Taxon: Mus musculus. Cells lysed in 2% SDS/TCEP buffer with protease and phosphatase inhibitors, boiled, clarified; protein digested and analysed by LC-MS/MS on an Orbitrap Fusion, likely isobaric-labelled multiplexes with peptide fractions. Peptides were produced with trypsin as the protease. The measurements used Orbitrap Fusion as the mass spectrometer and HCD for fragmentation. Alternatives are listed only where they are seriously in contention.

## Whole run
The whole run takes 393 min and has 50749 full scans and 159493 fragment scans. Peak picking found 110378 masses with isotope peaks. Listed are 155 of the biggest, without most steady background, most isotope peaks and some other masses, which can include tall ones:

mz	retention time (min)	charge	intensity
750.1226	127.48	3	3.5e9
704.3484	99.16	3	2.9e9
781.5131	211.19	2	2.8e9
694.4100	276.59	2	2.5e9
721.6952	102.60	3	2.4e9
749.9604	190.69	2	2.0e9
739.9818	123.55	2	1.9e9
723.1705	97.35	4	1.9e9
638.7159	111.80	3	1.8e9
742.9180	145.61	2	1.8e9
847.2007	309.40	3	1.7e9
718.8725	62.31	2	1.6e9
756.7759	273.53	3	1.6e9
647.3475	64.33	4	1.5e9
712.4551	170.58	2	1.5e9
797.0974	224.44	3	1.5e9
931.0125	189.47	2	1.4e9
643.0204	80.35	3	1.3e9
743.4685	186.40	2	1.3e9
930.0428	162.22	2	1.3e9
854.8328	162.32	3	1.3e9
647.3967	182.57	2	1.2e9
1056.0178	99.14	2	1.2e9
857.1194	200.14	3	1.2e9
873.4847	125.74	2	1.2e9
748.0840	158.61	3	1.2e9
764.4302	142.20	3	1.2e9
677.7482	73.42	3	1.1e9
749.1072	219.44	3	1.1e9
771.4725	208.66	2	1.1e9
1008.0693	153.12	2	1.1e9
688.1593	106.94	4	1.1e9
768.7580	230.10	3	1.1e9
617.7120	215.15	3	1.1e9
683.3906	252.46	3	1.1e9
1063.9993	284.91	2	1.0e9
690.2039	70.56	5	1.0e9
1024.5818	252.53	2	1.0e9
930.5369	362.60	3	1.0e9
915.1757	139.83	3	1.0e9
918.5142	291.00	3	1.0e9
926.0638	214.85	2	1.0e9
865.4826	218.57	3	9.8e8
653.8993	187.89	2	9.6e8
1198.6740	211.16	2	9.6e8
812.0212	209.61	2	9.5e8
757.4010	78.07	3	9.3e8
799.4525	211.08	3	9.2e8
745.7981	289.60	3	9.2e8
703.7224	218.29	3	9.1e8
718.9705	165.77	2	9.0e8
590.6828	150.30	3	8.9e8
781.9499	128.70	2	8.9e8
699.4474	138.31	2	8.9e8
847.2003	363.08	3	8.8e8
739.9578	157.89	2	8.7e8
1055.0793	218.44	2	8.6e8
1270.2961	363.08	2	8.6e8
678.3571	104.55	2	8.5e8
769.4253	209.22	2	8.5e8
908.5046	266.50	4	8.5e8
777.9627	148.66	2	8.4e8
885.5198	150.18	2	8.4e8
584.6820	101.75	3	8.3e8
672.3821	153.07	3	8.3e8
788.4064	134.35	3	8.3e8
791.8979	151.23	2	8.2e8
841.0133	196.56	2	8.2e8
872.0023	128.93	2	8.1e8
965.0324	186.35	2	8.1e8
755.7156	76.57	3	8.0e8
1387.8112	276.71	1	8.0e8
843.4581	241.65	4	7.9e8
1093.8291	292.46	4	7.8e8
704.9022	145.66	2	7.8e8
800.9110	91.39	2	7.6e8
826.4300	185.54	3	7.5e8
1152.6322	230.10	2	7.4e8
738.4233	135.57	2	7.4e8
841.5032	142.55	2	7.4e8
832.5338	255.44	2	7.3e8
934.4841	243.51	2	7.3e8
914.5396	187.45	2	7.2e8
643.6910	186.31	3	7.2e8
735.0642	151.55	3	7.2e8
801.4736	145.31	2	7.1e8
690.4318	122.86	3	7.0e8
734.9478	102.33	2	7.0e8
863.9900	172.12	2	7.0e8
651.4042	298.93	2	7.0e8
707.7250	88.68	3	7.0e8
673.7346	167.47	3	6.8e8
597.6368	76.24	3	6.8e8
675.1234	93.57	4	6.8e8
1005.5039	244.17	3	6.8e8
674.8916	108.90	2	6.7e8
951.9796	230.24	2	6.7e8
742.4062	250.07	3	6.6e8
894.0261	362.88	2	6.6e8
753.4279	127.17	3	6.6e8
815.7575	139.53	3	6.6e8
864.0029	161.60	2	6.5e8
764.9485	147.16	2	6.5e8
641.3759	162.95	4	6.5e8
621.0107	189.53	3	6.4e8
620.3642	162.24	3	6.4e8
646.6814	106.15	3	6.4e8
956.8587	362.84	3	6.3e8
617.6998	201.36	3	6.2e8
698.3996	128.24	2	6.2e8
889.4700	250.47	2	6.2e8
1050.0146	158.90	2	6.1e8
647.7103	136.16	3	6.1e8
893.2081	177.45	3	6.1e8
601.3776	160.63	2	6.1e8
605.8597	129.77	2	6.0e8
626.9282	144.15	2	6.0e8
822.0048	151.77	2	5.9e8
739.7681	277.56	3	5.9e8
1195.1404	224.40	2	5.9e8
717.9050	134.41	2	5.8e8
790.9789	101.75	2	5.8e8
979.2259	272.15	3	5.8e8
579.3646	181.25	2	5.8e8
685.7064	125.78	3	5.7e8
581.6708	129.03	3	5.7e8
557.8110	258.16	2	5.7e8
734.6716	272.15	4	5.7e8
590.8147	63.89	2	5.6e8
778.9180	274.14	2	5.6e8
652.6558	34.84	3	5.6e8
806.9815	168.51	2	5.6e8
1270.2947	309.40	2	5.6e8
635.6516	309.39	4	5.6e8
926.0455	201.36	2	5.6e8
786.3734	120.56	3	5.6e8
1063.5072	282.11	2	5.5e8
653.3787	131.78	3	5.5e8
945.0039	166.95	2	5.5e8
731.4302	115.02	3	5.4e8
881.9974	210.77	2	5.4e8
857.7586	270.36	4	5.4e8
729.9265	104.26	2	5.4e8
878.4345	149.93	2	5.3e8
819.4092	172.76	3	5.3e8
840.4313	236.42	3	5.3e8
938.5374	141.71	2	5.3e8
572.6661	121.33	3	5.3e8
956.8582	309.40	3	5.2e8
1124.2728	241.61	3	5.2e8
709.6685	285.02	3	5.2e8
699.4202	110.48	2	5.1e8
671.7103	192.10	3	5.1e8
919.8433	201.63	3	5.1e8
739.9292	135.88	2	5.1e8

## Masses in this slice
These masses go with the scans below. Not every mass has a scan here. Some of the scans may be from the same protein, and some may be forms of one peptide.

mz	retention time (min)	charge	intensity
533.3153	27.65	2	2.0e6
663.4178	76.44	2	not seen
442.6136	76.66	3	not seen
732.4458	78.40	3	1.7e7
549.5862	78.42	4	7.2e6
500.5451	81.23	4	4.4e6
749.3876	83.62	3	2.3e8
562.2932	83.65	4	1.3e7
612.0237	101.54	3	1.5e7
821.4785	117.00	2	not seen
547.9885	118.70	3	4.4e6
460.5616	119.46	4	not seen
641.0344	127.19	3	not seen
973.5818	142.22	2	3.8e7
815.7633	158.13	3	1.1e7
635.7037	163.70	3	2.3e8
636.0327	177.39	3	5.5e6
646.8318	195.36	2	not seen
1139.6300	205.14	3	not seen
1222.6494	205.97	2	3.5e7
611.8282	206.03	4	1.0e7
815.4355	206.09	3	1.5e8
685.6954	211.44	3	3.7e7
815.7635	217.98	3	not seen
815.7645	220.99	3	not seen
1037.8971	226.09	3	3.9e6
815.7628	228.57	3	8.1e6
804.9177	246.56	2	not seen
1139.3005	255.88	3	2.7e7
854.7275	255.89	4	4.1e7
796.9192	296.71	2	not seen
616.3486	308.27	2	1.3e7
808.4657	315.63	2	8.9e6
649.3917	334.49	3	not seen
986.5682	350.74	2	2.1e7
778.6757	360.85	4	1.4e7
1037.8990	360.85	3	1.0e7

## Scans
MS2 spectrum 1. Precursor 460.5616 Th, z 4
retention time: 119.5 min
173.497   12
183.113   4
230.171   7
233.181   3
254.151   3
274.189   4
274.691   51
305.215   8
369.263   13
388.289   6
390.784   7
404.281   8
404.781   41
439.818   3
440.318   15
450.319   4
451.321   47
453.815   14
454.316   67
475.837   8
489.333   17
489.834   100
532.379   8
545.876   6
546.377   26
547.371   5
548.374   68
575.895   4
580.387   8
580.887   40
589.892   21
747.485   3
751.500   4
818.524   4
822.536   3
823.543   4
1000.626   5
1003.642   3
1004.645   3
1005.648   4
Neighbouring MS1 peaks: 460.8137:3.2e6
Putative IDs:
  (+304.21)-K(+304.21)AVAISLPK(+304.21) (99%)
Source protein: Serpin H1 (Serpinh1, P19324)
Marked peaks:
451.321  y1
548.374  y2
274.691  y2(2+)
369.263  b1(2+)
404.781  b2(2+)
454.316  b3(2+)
489.834  b4(2+)
546.377  b5(2+)
589.892  b6(2+)
580.887  b6-H2O(2+)
305.215  intact tag

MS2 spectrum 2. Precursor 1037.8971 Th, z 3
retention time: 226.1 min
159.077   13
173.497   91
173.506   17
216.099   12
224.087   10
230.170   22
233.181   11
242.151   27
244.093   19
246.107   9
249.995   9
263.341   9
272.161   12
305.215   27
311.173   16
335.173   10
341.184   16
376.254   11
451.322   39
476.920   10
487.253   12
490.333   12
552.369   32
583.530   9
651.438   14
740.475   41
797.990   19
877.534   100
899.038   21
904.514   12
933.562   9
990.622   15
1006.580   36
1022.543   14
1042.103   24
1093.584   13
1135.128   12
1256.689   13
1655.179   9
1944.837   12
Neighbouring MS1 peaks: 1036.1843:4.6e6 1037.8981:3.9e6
Putative IDs:
  SALQSINEWASQTTDGK(+304.21)LPEVTK(+304.21) (99%)
Source protein: Serpin H1 (Serpinh1, P19324)
Marked peaks:
451.322  y1
552.369  y2
651.438  y3
877.534  y5
990.622  y6
740.475  y8(2+)
797.990  y9(2+)
899.038  y11(2+)
1006.580  y13(2+)
1042.103  y14(2+)
1256.689  y17(2+)
159.077  b2
272.161  b3
487.253  b5
216.099  QS internal
242.151  LQ internal
244.093  NE internal
490.333  GK(+304.21) internal
305.215  intact tag

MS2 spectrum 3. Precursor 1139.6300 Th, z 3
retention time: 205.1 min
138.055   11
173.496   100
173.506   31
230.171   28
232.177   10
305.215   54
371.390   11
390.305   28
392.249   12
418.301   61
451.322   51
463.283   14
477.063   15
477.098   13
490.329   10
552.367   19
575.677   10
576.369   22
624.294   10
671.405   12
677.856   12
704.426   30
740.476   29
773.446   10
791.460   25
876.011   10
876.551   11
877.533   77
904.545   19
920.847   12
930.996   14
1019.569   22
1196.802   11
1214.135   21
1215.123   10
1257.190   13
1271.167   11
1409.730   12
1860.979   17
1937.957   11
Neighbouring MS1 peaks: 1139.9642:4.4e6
Relative to scan 2, the neutral mass is about 305.20 Da heavier. Shared peaks include scan 2's y1, y2, y5 and y8(2+).
Putative IDs:
  (+304.21)-SALQSIN(+0.98)EWASQTTDGK(+304.21)LPEVTK(+304.21) (98%)
Source protein: Serpin H1 (Serpinh1, P19324)
Marked peaks:
451.322  y1
552.367  y2
877.533  y5
740.476  y8(2+)
1257.190  y17(2+)
392.249  b1
463.283  b2
576.369  b3
704.426  b4
791.460  b5
904.545  b6
1019.569  b7
1937.957  b15
1214.135  b17(2+)
773.446  b5-H2O
876.551  a6
490.329  GK(+304.21) internal
305.215  intact tag

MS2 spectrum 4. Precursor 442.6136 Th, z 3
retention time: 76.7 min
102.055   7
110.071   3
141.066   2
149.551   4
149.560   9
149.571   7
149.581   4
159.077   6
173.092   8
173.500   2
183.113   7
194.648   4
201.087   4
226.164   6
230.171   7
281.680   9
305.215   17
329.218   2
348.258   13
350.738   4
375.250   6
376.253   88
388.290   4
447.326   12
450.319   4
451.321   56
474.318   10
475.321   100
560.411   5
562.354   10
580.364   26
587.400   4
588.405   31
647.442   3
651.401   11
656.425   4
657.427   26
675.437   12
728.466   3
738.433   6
Putative IDs:
  (+304.21)-AVLSAEK(+304.21) (98%)
Source protein: Serpin H1 (Serpinh1, P19324) (or a close relative)
Marked peaks:
451.321  y1
226.164  y1(2+)
580.364  y2
651.401  y3
738.433  y4
376.253  b1
475.321  b2
588.405  b3
675.437  b4
562.354  y2-H2O
281.680  y2-H2O(2+)
657.427  b4-H2O
728.466  b5-H2O
348.258  a1
447.326  a2
560.411  a3
647.442  a4
141.066  SA-H2O internal
159.077  SA internal
173.092  AE-CO internal
201.087  AE internal
102.055  immonium E
305.215  intact tag

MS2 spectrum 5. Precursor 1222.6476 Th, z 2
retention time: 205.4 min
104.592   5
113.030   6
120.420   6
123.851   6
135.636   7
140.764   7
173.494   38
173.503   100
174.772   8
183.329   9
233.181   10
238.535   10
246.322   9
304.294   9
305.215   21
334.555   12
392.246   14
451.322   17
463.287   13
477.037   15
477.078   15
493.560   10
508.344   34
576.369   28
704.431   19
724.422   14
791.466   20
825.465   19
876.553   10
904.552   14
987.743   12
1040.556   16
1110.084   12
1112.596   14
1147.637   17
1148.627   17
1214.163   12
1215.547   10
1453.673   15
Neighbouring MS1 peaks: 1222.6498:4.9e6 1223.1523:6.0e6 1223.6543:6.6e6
Compared with scan 3, the neutral mass is about 972.59 Da lighter. Shared peaks include that scan's b1, b2, b3, b4, b5, b6 and y1.
Putative IDs:
  (+304.21)-SALQSINEWASQTTDGK(+304.21) (99%)
Source protein: Serpin H1 (Serpinh1, P19324)
Marked peaks:
451.322  y1
508.344  y2
724.422  y4
825.465  y5
1040.556  y7
392.246  b1
463.287  b2
576.369  b3
704.431  b4
791.466  b5
904.552  b6
1147.637  b8
876.553  a6
1214.163  prec-NH3(2+)
305.215  intact tag

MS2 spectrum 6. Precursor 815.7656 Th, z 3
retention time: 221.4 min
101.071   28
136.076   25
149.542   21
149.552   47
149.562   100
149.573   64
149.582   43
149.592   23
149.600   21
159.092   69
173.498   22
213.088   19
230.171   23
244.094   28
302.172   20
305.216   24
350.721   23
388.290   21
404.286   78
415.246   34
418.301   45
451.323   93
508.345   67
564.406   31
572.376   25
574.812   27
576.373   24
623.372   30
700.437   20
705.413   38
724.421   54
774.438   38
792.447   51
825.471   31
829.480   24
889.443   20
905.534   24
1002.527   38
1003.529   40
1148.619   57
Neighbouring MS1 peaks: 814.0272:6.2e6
Against scan 5, the neutral mass is about 0.99 Da heavier. Recurring here: that scan's b3, y1, y2, y4 and y5. Shifted by that mass: scan 5's b4 to 705.413, b5 to 792.447, b6 to 905.534, b8 to 1148.619.
Putative IDs:
  (+304.21)-SALQ(+0.98)SINEWASQTTDGK(+304.21) (99%)
Source protein: Serpin H1 (Serpinh1, P19324)
Marked peaks:
451.323  y1
508.345  y2
623.372  y3
724.421  y4
825.471  y5
576.373  b3
705.413  b4
792.447  b5
905.534  b6
1148.619  b8
774.438  b5-H2O
244.094  NE internal
101.071  immonium Q
159.092  immonium W
305.216  intact tag

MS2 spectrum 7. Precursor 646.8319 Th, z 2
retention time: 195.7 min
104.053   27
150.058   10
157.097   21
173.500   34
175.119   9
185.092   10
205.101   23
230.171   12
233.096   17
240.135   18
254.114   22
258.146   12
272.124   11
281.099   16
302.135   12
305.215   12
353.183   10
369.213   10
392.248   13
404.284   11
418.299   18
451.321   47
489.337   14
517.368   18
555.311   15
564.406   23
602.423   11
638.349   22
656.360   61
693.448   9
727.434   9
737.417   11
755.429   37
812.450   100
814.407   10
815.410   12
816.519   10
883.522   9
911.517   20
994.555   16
Putative IDs:
  (+304.21)-SYTVGVTMM (99%)
Source protein: Serpin H1 (Serpinh1, P19324)
Marked peaks:
150.058  y1
281.099  y2
392.248  b1
555.311  b2
656.360  b3
755.429  b4
812.450  b5
911.517  b6
638.349  b3-H2O
737.417  b4-H2O
994.555  b7-H2O
727.434  a4
883.522  a6
157.097  VG internal
205.101  TM-CO internal
233.096  TM internal
240.135  TVG-H2O internal
258.146  TVG internal
104.053  immonium M
305.215  intact tag

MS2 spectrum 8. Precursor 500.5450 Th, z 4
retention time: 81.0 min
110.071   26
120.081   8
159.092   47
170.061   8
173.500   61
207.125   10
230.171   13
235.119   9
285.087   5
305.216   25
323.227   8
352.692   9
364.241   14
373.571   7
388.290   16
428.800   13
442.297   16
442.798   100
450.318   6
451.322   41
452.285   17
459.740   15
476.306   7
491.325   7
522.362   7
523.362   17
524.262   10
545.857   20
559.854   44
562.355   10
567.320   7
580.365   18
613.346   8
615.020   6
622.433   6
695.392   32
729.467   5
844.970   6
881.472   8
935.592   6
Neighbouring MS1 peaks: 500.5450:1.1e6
Putative IDs:
  (+304.21)-FK(+304.21)PHWDEK(+304.21) (99%)
Source protein: Serpin H1 (Serpinh1, P19324)
Marked peaks:
451.322  y1
580.365  y2
695.392  y3
881.472  y4
452.285  b1
442.798  b2(2+)
491.325  b3(2+)
559.854  b4(2+)
373.571  b4(3+)
562.355  y2-H2O
207.125  PH-CO internal
235.119  PH internal
110.071  immonium H
120.081  immonium F
159.092  immonium W
305.216  intact tag

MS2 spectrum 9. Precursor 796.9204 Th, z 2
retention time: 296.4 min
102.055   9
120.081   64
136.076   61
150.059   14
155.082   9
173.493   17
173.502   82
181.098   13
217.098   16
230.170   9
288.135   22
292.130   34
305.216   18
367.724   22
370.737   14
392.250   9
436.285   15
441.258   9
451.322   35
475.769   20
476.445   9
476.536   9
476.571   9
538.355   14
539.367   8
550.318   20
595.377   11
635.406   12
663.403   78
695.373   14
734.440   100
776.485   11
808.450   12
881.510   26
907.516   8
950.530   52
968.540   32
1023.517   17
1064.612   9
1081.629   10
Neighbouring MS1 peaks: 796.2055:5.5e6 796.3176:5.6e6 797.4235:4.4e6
Putative IDs:
  (+304.21)-STGLAFSLYQAM (99%)
Source protein: Serpin H1 (Serpinh1, P19324)
Marked peaks:
150.059  y1
392.250  b1
550.318  b3
663.403  b4
734.440  b5
881.510  b6
968.540  b7
1081.629  b8
950.530  b7-H2O
635.406  a4
292.130  YQ internal
120.081  immonium F
136.076  immonium Y
305.216  intact tag

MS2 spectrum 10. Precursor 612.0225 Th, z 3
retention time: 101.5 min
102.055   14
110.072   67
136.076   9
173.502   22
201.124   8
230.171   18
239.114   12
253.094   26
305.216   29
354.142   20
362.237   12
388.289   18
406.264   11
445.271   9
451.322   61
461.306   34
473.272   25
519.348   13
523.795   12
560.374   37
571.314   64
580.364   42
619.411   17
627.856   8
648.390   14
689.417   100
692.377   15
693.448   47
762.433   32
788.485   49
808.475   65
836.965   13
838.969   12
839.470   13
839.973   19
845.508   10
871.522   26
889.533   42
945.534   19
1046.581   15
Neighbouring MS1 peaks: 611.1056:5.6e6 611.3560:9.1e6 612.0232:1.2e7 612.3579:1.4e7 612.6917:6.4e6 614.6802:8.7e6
Putative IDs:
  (+304.21)-GVVEVTHDLQ(+0.98)K(+304.21) (99%)
Source protein: Serpin H1 (Serpinh1, P19324)
Marked peaks:
451.322  y1
580.364  y2
693.448  y3
808.475  y4
945.534  y5
473.272  y5(2+)
1046.581  y6
523.795  y6(2+)
362.237  b1
461.306  b2
560.374  b3
689.417  b4
788.485  b5
889.533  b6
571.314  b8(2+)
627.856  b9(2+)
692.377  b10(2+)
871.522  b6-H2O
201.124  VT internal
239.114  TH internal
253.094  HD internal
354.142  THD internal
102.055  immonium E
110.072  immonium H
305.216  intact tag

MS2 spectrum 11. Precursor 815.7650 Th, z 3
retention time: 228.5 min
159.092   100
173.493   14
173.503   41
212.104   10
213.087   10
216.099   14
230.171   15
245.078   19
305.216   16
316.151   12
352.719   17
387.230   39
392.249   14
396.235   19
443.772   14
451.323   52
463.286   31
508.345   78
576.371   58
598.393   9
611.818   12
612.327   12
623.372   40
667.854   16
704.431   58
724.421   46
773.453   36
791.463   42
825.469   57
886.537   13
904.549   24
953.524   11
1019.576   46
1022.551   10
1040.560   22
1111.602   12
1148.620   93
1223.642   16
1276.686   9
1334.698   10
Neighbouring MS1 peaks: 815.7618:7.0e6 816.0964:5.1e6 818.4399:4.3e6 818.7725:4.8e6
Same precursor as scan 6, but 7 min later. A modification may sit on another residue here, which would move the fragments between the two sites. Shared peaks include scan 6's b3, b8, y1, y2, y3, y4 and y5.
Putative IDs:
  (+304.21)-SALQSIN(+0.98)EWASQTTDGK(+304.21) (99%)
Source protein: Serpin H1 (Serpinh1, P19324)
Marked peaks:
451.323  y1
508.345  y2
623.372  y3
724.421  y4
825.469  y5
953.524  y6
1040.560  y7
1111.602  y8
392.249  b1
463.286  b2
576.371  b3
704.431  b4
791.463  b5
904.549  b6
1019.576  b7
1148.620  b8
1334.698  b9
1022.551  y7-H2O
773.453  b5-H2O
886.537  b6-H2O
216.099  QS internal
245.078  N(+0.98)E internal
316.151  SIN(+0.98) internal
159.092  immonium W
305.216  intact tag

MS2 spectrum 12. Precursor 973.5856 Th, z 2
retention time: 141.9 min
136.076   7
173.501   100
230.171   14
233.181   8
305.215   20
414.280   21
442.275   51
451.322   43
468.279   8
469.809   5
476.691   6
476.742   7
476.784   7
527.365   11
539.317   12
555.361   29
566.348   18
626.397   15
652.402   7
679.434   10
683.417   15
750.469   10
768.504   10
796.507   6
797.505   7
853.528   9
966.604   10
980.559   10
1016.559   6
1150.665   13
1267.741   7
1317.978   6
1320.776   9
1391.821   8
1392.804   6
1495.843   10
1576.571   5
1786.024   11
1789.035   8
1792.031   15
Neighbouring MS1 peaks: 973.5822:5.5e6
Putative IDs:
  (+304.21)-HLAGLGLTEAIDK(+304.21) (99%)
Source protein: Serpin H1 (Serpinh1, P19324)
Marked peaks:
451.322  y1
566.348  y2
679.434  y3
750.469  y4
980.559  y6
1150.665  y8
1320.776  y10
1391.821  y11
442.275  b1
555.361  b2
626.397  b3
683.417  b4
796.507  b5
853.528  b6
966.604  b7
1267.741  b10
1495.843  b12
414.280  a1
527.365  a2
768.504  a5
305.215  intact tag

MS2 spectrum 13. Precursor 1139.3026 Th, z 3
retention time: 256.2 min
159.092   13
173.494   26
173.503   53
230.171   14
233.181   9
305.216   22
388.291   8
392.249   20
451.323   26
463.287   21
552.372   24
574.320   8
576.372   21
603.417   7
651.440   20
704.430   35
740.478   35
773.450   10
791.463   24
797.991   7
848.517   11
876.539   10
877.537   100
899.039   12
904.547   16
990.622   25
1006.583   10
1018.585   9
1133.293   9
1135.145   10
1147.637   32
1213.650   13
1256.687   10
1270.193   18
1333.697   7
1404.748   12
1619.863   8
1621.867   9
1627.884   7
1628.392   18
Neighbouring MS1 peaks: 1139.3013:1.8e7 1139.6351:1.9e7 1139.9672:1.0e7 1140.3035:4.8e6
Relative to scan 2, the neutral mass is about 304.22 Da heavier. Recurring here: scan 2's y3, y5, y6, y8(2+), y9(2+), y11(2+), y13(2+) and y17(2+). Shifted by that mass: that scan's b2 to 463.287, b3 to 576.372, b5 to 791.463.
Putative IDs:
  (+304.21)-SALQSINEWASQTTDGK(+304.21)LPEVTK(+304.21) (99%)
Source protein: Serpin H1 (Serpinh1, P19324)
Marked peaks:
451.323  y1
552.372  y2
651.440  y3
877.537  y5
990.622  y6
740.478  y8(2+)
797.991  y9(2+)
848.517  y10(2+)
899.039  y11(2+)
1006.583  y13(2+)
1135.145  y15(2+)
1256.687  y17(2+)
392.249  b1
463.287  b2
576.372  b3
704.430  b4
791.463  b5
904.547  b6
1018.585  b7
1147.637  b8
1404.748  b10
1213.650  b17(2+)
1270.193  b18(2+)
773.450  b5-H2O
603.417  GK(+304.21)L internal
159.092  immonium W
305.216  intact tag

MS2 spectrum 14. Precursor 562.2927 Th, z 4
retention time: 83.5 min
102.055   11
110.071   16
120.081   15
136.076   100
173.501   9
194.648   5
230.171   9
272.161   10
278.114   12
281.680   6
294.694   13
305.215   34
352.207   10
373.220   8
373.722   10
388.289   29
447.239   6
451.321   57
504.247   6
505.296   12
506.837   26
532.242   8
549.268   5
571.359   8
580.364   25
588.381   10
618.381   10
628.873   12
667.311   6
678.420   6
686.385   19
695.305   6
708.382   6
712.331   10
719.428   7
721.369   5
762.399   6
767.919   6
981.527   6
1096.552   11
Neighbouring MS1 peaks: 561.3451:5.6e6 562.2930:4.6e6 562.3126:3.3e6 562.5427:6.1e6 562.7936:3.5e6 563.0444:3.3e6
Putative IDs:
  TGLYNYYDDEK(+304.21)EK(+304.21) (99%)
Source protein: Serpin H1 (Serpinh1, P19324)
Marked peaks:
451.321  y1
580.364  y2
506.837  y3(2+)
571.359  y4(2+)
628.873  y5(2+)
686.385  y6(2+)
767.919  y7(2+)
272.161  b3
549.268  b5
712.331  b6
281.680  y2-H2O(2+)
532.242  b5-NH3
695.305  b6-NH3
278.114  YN internal
102.055  immonium E
136.076  immonium Y
305.215  intact tag

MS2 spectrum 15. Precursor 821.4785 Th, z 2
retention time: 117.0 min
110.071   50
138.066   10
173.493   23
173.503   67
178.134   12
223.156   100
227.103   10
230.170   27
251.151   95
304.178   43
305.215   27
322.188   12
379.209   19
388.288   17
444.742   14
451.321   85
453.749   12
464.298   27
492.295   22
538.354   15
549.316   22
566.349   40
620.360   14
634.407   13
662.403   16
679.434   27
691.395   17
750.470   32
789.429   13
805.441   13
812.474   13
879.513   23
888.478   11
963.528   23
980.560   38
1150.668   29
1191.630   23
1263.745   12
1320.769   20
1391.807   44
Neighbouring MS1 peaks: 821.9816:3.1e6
Relative to scan 12, the neutral mass is about 304.21 Da lighter. Shared peaks include scan 12's y1, y2, y3, y4, y6, y8, y10 and y11. Shifted by that mass: scan 12's b2 to 251.151, b3 to 322.188, b4 to 379.209, b5 to 492.295, b6 to 549.316.
Putative IDs:
  HLAGLGLTEAIDK(+304.21) (99%)
Source protein: Serpin H1 (Serpinh1, P19324)
Marked peaks:
451.321  y1
566.349  y2
679.434  y3
750.470  y4
879.513  y5
980.560  y6
1150.668  y8
1263.745  y9
1320.769  y10
1391.807  y11
251.151  b2
322.188  b3
379.209  b4
492.295  b5
549.316  b6
662.403  b7
963.528  b10
1191.630  b12
304.178  b3-H2O
223.156  a2
464.298  a5
634.407  a7
812.474  prec-H2O(2+)
110.071  immonium H
305.215  intact tag

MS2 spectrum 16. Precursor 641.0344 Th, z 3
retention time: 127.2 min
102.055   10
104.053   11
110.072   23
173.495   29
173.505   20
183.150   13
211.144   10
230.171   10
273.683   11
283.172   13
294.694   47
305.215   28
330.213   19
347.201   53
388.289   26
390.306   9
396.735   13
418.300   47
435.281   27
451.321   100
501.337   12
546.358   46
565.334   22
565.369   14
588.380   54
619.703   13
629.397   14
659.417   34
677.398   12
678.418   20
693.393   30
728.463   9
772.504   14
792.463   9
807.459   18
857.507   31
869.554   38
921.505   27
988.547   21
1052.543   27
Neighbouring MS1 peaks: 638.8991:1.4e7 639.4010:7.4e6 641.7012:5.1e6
Putative IDs:
  (+304.21)-LQM(+15.99)VEMPLAHK(+304.21) (99%)
Source protein: Serpin H1 (Serpinh1, P19324)
Marked peaks:
451.321  y1
588.380  y2
294.694  y2(2+)
659.417  y3
330.213  y3(2+)
772.504  y4
869.554  y5
435.281  y5(2+)
418.300  b1
546.358  b2
693.393  b3
792.463  b4
921.505  b5
1052.543  b6
629.397  b3-CH4SO
728.463  b4-CH4SO
857.507  b5-CH4SO
988.547  b6-CH4SO
390.306  a1
619.703  prec-CH4SO(3+)
183.150  PL-CO internal
211.144  PL internal
102.055  immonium E
104.053  immonium M
110.072  immonium H
305.215  intact tag

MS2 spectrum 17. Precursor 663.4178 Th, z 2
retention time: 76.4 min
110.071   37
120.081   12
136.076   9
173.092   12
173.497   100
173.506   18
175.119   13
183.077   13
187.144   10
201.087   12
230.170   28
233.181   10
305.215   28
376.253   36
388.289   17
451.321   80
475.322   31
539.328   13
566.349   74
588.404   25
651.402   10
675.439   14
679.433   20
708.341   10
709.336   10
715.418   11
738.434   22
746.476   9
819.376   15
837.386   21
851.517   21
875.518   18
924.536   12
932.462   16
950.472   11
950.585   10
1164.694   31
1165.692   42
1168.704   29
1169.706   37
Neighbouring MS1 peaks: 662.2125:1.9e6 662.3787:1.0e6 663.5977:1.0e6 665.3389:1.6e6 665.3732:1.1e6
Same neutral mass as scan 4, at another charge and at about the same time. Shared peaks include that scan's b1, b2, b3, b4, y1, y3 and y4.
Putative IDs:
  (+304.21)-AVLSAEK(+304.21) (99%)
Source protein: Serpin H1 (Serpinh1, P19324) (or a close relative)
Marked peaks:
451.321  y1
651.402  y3
738.434  y4
851.517  y5
950.585  y6
376.253  b1
475.322  b2
588.404  b3
675.439  b4
746.476  b5
875.518  b6
305.215  intact tag

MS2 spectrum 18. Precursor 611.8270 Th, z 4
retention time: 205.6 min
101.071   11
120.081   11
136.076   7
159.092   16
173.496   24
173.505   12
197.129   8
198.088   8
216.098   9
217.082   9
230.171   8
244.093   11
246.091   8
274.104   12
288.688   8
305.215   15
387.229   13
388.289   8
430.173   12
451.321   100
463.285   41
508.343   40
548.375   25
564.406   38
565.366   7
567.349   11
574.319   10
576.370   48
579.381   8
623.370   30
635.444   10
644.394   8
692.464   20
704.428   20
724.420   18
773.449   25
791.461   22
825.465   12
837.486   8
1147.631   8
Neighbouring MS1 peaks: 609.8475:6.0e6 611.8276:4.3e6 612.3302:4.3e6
The same neutral mass as scan 5, in a different charge state and at about the same time. Shared peaks include scan 5's b3, b4, b5, b8, y1, y2, y4 and y5.
Putative IDs:
  (+304.21)-SALQSINEWASQTTDGK(+304.21) (99%)
Source protein: Serpin H1 (Serpinh1, P19324)
Marked peaks:
451.321  y1
508.343  y2
623.370  y3
724.420  y4
825.465  y5
463.285  b2
576.370  b3
704.428  b4
791.461  b5
1147.631  b8
773.449  b5-H2O
548.375  a3
198.088  QS-H2O internal
216.098  QS internal
217.082  TD internal
244.093  NE internal
274.104  TDG internal
430.173  NEW internal
101.071  immonium Q
159.092  immonium W
305.215  intact tag

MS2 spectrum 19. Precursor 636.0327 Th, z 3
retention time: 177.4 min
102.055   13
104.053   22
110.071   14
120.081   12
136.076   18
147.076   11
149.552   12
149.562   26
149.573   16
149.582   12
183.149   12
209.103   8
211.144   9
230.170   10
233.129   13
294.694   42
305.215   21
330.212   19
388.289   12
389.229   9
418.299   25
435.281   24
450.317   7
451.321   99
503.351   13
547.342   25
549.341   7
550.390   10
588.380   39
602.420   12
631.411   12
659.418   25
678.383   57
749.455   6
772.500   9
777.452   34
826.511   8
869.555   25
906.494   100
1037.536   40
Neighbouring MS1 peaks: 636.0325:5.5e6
Compared with scan 16, the neutral mass is about 15.01 Da lighter. The peaks in common include scan 16's y1, y2, y2(2+), y3, y3(2+), y4, y5 and y5(2+). Shifted by that mass: scan 16's b3 to 678.383, b4 to 777.452, b5 to 906.494, b6 to 1037.536.
Putative IDs:
  (+304.21)-LQ(+0.98)MVEMPLAHK(+304.21) (99%)
Source protein: Serpin H1 (Serpinh1, P19324)
Marked peaks:
451.321  y1
588.380  y2
294.694  y2(2+)
659.418  y3
330.212  y3(2+)
772.500  y4
869.555  y5
435.281  y5(2+)
418.299  b1
547.342  b2
678.383  b3
777.452  b4
906.494  b5
1037.536  b6
749.455  a4
183.149  PL-CO internal
209.103  AH internal
211.144  PL internal
102.055  immonium E
104.053  immonium M
110.071  immonium H
305.215  intact tag

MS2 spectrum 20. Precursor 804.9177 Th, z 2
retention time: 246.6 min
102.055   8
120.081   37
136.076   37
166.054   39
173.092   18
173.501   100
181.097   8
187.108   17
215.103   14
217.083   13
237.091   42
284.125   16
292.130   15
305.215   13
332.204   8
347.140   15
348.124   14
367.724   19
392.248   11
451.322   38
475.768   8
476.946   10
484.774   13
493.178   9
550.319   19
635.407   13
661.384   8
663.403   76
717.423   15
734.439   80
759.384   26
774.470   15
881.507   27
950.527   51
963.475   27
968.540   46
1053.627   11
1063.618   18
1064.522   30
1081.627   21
Against scan 9, this peptide measures about 15.99 Da heavier. Recurring here: scan 9's b1, b3, b4, b5, b6, b7 and b8. Moved by the same mass: that scan's y1 to 166.054.
Putative IDs:
  (+304.21)-STGLAFSLYQAM(+15.99) (99%)
Source protein: Serpin H1 (Serpinh1, P19324)
Marked peaks:
166.054  y1
237.091  y2
392.248  b1
550.319  b3
663.403  b4
734.439  b5
881.507  b6
968.540  b7
1081.627  b8
102.055  y1-CH4SO
173.092  y2-CH4SO
347.140  y3-H2O
348.124  y3-NH3
950.527  b7-H2O
1063.618  b8-H2O
635.407  a4
1053.627  a8
292.130  YQ internal
120.081  immonium F
136.076  immonium Y
305.215  intact tag

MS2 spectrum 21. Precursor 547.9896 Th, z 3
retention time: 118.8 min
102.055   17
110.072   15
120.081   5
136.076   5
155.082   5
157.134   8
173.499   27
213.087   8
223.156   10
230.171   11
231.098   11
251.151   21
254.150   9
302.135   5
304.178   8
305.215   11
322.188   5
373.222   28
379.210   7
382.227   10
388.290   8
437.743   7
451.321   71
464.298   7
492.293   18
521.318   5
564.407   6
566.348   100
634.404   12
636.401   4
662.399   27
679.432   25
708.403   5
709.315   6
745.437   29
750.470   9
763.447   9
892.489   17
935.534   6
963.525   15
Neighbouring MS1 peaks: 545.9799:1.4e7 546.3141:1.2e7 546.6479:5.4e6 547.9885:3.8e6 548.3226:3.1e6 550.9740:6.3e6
Same neutral mass as scan 15, at another charge, but 2 min later. Recurring here: that scan's b4, b5, b7, b10, y1, y2, y3 and y4.
Putative IDs:
  HLAGLGLTEAIDK(+304.21) (99%)
Source protein: Serpin H1 (Serpinh1, P19324)
Marked peaks:
451.321  y1
566.348  y2
679.432  y3
750.470  y4
251.151  b2
322.188  b3
379.210  b4
492.293  b5
662.399  b7
763.447  b8
382.227  b8(2+)
892.489  b9
963.525  b10
304.178  b3-H2O
745.437  b8-H2O
373.222  b8-H2O(2+)
437.743  b9-H2O(2+)
223.156  a2
464.298  a5
634.404  a7
935.534  a10
213.087  TE-H2O internal
231.098  TE internal
302.135  TEA internal
102.055  immonium E
110.072  immonium H
305.215  intact tag

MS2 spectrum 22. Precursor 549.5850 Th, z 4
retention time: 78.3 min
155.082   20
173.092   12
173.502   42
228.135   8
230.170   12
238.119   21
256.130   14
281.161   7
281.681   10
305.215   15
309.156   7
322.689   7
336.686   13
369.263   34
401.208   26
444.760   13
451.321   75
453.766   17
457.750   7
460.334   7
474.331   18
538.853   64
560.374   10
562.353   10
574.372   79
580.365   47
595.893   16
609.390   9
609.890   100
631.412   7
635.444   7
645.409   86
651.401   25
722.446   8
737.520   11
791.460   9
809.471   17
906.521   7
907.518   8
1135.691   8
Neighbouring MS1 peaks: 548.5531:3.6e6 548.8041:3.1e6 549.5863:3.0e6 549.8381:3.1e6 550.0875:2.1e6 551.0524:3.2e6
Putative IDs:
  (+304.21)-K(+304.21)PLEAAAPGTAEK(+304.21) (99%)
Source protein: Serpin H1 (Serpinh1, P19324)
Marked peaks:
451.321  y1
580.365  y2
651.401  y3
809.471  y5
906.521  y6
453.766  y6(2+)
737.520  b1
369.263  b1(2+)
474.331  b3(2+)
538.853  b4(2+)
574.372  b5(2+)
609.890  b6(2+)
645.409  b7(2+)
722.446  b9(2+)
562.353  y2-H2O
281.681  y2-H2O(2+)
791.460  y5-H2O
444.760  y6-H2O(2+)
155.082  PG internal
173.092  TA internal
238.119  PGT-H2O internal
256.130  PGT internal
305.215  intact tag
907.518  y6+i

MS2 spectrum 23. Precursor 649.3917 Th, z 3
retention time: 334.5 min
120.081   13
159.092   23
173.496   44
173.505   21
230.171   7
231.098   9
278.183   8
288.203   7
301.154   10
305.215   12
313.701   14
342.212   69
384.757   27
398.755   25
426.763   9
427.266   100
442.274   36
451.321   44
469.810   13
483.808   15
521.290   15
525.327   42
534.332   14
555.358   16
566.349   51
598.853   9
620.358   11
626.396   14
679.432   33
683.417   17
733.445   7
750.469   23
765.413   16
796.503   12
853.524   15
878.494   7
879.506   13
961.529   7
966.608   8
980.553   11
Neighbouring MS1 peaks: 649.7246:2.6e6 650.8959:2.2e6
The same neutral mass as scan 12, in a different charge state, but 193 min later. Shared peaks include scan 12's b5, b6, b7, y1, y2, y3, y4 and y6.
Putative IDs:
  (+304.21)-HLAGLGLTEAIDK(+304.21) (99%)
Source protein: Serpin H1 (Serpinh1, P19324)
Marked peaks:
451.321  y1
566.349  y2
679.432  y3
750.469  y4
879.506  y5
980.553  y6
442.274  b1
555.358  b2
278.183  b2(2+)
626.396  b3
313.701  b3(2+)
683.417  b4
342.212  b4(2+)
796.503  b5
398.755  b5(2+)
853.524  b6
427.266  b6(2+)
966.608  b7
483.808  b7(2+)
534.332  b8(2+)
598.853  b9(2+)
733.445  y4-NH3
525.327  b8-H2O(2+)
231.098  TE internal
305.215  intact tag

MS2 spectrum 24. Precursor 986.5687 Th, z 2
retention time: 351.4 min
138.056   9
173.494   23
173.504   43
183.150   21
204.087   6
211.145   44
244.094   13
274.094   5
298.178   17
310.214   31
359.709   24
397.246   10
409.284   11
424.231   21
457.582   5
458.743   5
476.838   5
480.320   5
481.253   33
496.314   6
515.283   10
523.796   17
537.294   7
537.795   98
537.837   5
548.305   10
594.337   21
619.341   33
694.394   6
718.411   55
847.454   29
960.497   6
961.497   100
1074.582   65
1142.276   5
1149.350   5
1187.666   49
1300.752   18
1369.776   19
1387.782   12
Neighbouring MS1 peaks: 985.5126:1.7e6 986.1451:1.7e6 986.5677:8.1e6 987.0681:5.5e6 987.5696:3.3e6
Putative IDs:
  (+304.21)-DQAVENILLSPLVVAS (99%)
Source protein: Serpin H1 (Serpinh1, P19324)
Marked peaks:
548.305  b2
619.341  b3
718.411  b4
847.454  b5
961.497  b6
1074.582  b7
1187.666  b8
1300.752  b9
1387.782  b10
1369.776  b10-H2O
183.150  PL-CO internal
211.145  PL internal
244.094  EN internal
298.178  LSP internal
310.214  PLV internal
397.246  SPLV internal
409.284  PLVV internal
480.320  PLVVA internal

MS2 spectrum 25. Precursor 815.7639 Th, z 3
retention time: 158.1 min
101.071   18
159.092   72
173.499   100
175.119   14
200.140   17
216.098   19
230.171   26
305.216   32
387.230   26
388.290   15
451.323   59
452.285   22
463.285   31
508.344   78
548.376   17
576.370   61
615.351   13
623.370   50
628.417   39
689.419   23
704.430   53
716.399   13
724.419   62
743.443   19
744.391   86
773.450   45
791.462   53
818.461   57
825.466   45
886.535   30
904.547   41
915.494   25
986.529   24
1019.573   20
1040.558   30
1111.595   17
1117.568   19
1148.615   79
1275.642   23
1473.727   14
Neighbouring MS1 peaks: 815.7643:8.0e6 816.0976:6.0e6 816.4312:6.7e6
Same precursor as scan 11, but 70 min earlier. Shared peaks include scan 11's b8, y1, y2, y3, y4, y5, y7 and y8.
Putative IDs:
  (+304.21)-SALQSIN(+0.98)EWASQTTDGK(+304.21) (99%)
Source protein: Serpin H1 (Serpinh1, P19324)
Marked peaks:
451.323  y1
508.344  y2
623.370  y3
724.419  y4
825.466  y5
1040.558  y7
1111.595  y8
463.285  b2
576.370  b3
704.430  b4
791.462  b5
904.547  b6
1019.573  b7
1148.615  b8
773.450  b5-H2O
886.535  b6-H2O
548.376  a3
216.098  QS internal
101.071  immonium Q
159.092  immonium W
305.216  intact tag

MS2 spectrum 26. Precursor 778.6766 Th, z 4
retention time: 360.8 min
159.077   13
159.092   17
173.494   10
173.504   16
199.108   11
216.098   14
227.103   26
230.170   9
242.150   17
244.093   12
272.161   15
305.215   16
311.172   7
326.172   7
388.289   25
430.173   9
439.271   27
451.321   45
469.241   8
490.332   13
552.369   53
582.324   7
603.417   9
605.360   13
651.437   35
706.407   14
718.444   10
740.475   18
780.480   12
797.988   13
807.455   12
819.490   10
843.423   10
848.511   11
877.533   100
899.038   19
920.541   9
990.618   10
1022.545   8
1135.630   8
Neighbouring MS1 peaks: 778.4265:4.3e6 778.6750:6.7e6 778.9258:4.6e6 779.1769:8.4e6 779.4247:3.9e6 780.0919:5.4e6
Same neutral mass as scan 2, at another charge, but 135 min later. Shared peaks include that scan's y1, y2, y3, y5, y6, y8(2+), y9(2+) and y11(2+).
Putative IDs:
  SALQSINEWASQTTDGK(+304.21)LPEVTK(+304.21) (99%)
Source protein: Serpin H1 (Serpinh1, P19324)
Marked peaks:
451.321  y1
552.369  y2
651.437  y3
780.480  y4
877.533  y5
439.271  y5(2+)
990.618  y6
740.475  y8(2+)
797.988  y9(2+)
848.511  y10(2+)
899.038  y11(2+)
159.077  b2
272.161  b3
843.423  b8
469.241  b5-H2O
582.324  b6-H2O
199.108  PE-CO internal
216.098  QS internal
227.103  PE internal
242.150  LQ internal
244.093  NE internal
326.172  PEV internal
430.173  NEW internal
490.332  GK(+304.21) internal
603.417  GK(+304.21)L internal
605.360  DGK(+304.21) internal
706.407  TDGK(+304.21) internal
718.444  DGK(+304.21)L internal
159.092  immonium W
305.215  intact tag

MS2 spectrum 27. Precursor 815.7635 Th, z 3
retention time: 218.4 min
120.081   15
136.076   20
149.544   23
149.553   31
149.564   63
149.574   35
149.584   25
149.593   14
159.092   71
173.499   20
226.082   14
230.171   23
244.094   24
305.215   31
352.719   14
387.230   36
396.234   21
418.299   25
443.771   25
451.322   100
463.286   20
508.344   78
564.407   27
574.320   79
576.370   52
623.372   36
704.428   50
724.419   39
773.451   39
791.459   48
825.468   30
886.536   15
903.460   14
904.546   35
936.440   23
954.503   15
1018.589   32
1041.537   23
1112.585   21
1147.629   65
Same precursor as scan 25, but 60 min later. A modification may sit on another residue here, which would move the fragments between the two sites. Shared peaks include that scan's b4, b5, b6, y1, y2, y3, y4 and y5.
Putative IDs:
  (+304.21)-SALQSINEWASQ(+0.98)TTDGK(+304.21) (99%)
Source protein: Serpin H1 (Serpinh1, P19324)
Marked peaks:
451.322  y1
508.344  y2
623.372  y3
724.419  y4
825.468  y5
954.503  y6
1041.537  y7
1112.585  y8
463.286  b2
576.370  b3
704.428  b4
791.459  b5
904.546  b6
1018.589  b7
1147.629  b8
773.451  b5-H2O
886.536  b6-H2O
226.082  NE-H2O internal
244.094  NE internal
159.092  immonium W
305.215  intact tag

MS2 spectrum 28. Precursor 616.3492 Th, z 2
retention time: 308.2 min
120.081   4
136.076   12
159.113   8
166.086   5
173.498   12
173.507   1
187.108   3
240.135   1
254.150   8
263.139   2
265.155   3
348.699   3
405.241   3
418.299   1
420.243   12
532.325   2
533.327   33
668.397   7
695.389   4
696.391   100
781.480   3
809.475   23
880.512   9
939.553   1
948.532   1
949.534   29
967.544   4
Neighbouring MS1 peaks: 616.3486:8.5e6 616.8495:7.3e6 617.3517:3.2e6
Putative IDs:
  (+304.21)-DLYLASVF (99%)
Source protein: Serpin H1 (Serpinh1, P19324)
Marked peaks:
166.086  y1
265.155  y2
420.243  b1
533.327  b2
696.391  b3
809.475  b4
880.512  b5
967.544  b6
949.534  b6-H2O
668.397  a3
781.480  a4
939.553  a6
159.113  SV-CO internal
187.108  SV internal
120.081  immonium F
136.076  immonium Y

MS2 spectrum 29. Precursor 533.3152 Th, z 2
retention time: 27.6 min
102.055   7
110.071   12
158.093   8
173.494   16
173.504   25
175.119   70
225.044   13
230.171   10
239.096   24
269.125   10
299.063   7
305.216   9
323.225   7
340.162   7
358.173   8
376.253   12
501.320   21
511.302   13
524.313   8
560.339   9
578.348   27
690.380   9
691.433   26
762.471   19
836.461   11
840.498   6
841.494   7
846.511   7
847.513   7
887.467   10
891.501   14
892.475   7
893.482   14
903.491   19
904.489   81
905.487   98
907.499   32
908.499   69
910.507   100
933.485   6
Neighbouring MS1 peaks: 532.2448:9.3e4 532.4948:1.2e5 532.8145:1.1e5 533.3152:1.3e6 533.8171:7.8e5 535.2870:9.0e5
Putative IDs:
  (+304.21)-ATTLAER (99%)
Source protein: Serpin H1 (Serpinh1, P19324)
Marked peaks:
175.119  y1
690.380  y6
376.253  b1
578.348  b3
691.433  b4
762.471  b5
158.093  y1-NH3
358.173  y3-NH3
560.339  b3-H2O
524.313  prec-H2O(2+)
102.055  immonium E
305.216  intact tag

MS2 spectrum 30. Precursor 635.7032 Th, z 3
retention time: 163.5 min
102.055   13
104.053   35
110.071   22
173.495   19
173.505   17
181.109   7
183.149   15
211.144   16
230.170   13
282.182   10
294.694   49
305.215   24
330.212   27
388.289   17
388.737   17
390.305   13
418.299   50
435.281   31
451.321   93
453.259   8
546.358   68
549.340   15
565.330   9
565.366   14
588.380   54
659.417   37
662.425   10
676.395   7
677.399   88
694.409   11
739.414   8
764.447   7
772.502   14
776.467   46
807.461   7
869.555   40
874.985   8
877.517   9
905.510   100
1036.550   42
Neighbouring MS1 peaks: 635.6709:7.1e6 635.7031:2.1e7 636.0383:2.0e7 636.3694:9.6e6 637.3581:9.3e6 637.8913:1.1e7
Relative to scan 19, the neutral mass is about 0.99 Da lighter. Shared peaks include scan 19's y1, y2, y2(2+), y3, y3(2+), y4, y5 and y5(2+). Shifted by that mass: that scan's b2 to 546.358, b3 to 677.399, b4 to 776.467, b5 to 905.510, b6 to 1036.550.
Putative IDs:
  (+304.21)-LQMVEMPLAHK(+304.21) (99%)
Source protein: Serpin H1 (Serpinh1, P19324)
Marked peaks:
451.321  y1
588.380  y2
294.694  y2(2+)
659.417  y3
330.212  y3(2+)
772.502  y4
869.555  y5
435.281  y5(2+)
418.299  b1
546.358  b2
677.399  b3
776.467  b4
905.510  b5
1036.550  b6
390.305  a1
877.517  a5
183.149  PL-CO internal
211.144  PL internal
282.182  PLA internal
102.055  immonium E
104.053  immonium M
110.071  immonium H
305.215  intact tag

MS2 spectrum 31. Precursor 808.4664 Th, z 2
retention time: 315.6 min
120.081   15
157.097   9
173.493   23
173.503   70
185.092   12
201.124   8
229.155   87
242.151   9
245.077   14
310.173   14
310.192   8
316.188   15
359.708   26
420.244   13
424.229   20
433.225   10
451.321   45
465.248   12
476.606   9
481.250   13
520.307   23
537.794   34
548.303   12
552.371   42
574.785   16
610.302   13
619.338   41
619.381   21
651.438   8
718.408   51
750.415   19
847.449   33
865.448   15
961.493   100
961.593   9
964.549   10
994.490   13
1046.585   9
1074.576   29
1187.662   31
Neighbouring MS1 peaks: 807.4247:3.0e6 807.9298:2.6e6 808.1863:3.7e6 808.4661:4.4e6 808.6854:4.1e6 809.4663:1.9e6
Compared with scan 24, the neutral mass is about 356.20 Da lighter. Recurring here: that scan's b2, b3, b4, b5, b6, b7 and b8.
Putative IDs:
  (+304.21)-DQAVENILLSPL (99%)
Source protein: Serpin H1 (Serpinh1, P19324)
Marked peaks:
229.155  y2
316.188  y3
420.244  b1
548.303  b2
619.338  b3
718.408  b4
847.449  b5
961.493  b6
1074.576  b7
1187.662  b8
520.307  a2
1046.585  a7
157.097  SP-CO internal
185.092  SP internal
201.124  LS internal

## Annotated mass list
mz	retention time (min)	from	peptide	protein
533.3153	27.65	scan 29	(+304.21)-ATTLAER	Serpinh1
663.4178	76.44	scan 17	(+304.21)-AVLSAEK(+304.21)	Serpinh1 (or a close relative)
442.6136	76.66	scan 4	(+304.21)-AVLSAEK(+304.21)	Serpinh1 (or a close relative)
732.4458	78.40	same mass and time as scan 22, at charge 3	(+304.21)-K(+304.21)PLEAAAPGTAEK(+304.21)	Serpinh1
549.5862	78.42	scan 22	(+304.21)-K(+304.21)PLEAAAPGTAEK(+304.21)	Serpinh1
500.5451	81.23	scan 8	(+304.21)-FK(+304.21)PHWDEK(+304.21)	Serpinh1
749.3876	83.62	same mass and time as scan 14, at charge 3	TGLYNYYDDEK(+304.21)EK(+304.21)	Serpinh1
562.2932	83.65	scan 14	TGLYNYYDDEK(+304.21)EK(+304.21)	Serpinh1
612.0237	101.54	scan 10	(+304.21)-GVVEVTHDLQ(+0.98)K(+304.21)	Serpinh1
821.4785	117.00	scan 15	HLAGLGLTEAIDK(+304.21)	Serpinh1
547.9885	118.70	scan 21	HLAGLGLTEAIDK(+304.21)	Serpinh1
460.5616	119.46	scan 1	(+304.21)-K(+304.21)AVAISLPK(+304.21)	Serpinh1
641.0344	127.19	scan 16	(+304.21)-LQM(+15.99)VEMPLAHK(+304.21)	Serpinh1
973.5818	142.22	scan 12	(+304.21)-HLAGLGLTEAIDK(+304.21)	Serpinh1
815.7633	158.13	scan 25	(+304.21)-SALQSIN(+0.98)EWASQTTDGK(+304.21)	Serpinh1
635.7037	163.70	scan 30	(+304.21)-LQMVEMPLAHK(+304.21)	Serpinh1
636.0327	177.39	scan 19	(+304.21)-LQ(+0.98)MVEMPLAHK(+304.21)	Serpinh1
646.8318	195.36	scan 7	(+304.21)-SYTVGVTMM	Serpinh1
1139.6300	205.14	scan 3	(+304.21)-SALQSIN(+0.98)EWASQTTDGK(+304.21)LPEVTK(+304.21)	Serpinh1
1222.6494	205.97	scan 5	(+304.21)-SALQSINEWASQTTDGK(+304.21)	Serpinh1
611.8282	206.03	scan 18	(+304.21)-SALQSINEWASQTTDGK(+304.21)	Serpinh1
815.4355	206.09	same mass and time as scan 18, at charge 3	(+304.21)-SALQSINEWASQTTDGK(+304.21)	Serpinh1
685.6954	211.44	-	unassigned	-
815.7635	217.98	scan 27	(+304.21)-SALQSINEWASQ(+0.98)TTDGK(+304.21)	Serpinh1
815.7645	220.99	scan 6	(+304.21)-SALQ(+0.98)SINEWASQTTDGK(+304.21)	Serpinh1
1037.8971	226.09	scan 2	SALQSINEWASQTTDGK(+304.21)LPEVTK(+304.21)	Serpinh1
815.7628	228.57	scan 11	(+304.21)-SALQSIN(+0.98)EWASQTTDGK(+304.21)	Serpinh1
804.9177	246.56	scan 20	(+304.21)-STGLAFSLYQAM(+15.99)	Serpinh1
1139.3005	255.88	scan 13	(+304.21)-SALQSINEWASQTTDGK(+304.21)LPEVTK(+304.21)	Serpinh1
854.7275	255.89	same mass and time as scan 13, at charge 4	(+304.21)-SALQSINEWASQTTDGK(+304.21)LPEVTK(+304.21)	Serpinh1
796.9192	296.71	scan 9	(+304.21)-STGLAFSLYQAM	Serpinh1
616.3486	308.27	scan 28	(+304.21)-DLYLASVF	Serpinh1
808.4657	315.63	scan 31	(+304.21)-DQAVENILLSPL	Serpinh1
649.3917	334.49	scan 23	(+304.21)-HLAGLGLTEAIDK(+304.21)	Serpinh1
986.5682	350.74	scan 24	(+304.21)-DQAVENILLSPLVVAS	Serpinh1
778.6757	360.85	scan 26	SALQSINEWASQTTDGK(+304.21)LPEVTK(+304.21)	Serpinh1
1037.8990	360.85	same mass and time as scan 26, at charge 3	SALQSINEWASQTTDGK(+304.21)LPEVTK(+304.21)	Serpinh1

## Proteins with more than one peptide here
- Scans 1, 2, 3, 4, 5, 6, 7, 8, 9, 10, 11, 12, 13, 14, 15, 16, 17, 18, 19, 20, 21, 22, 23, 24, 25, 26, 27, 28, 29, 30 and 31: 16 peptides of Serpin H1 (Serpinh1, P19324). These scans cover residues 22-34, 39-57, 60-75, 94-100, 167-189, 205-212, 228-236, 239-262, 299-331 and 344-351 of its 417 residues. 1 of the peptides could also come from a close relative.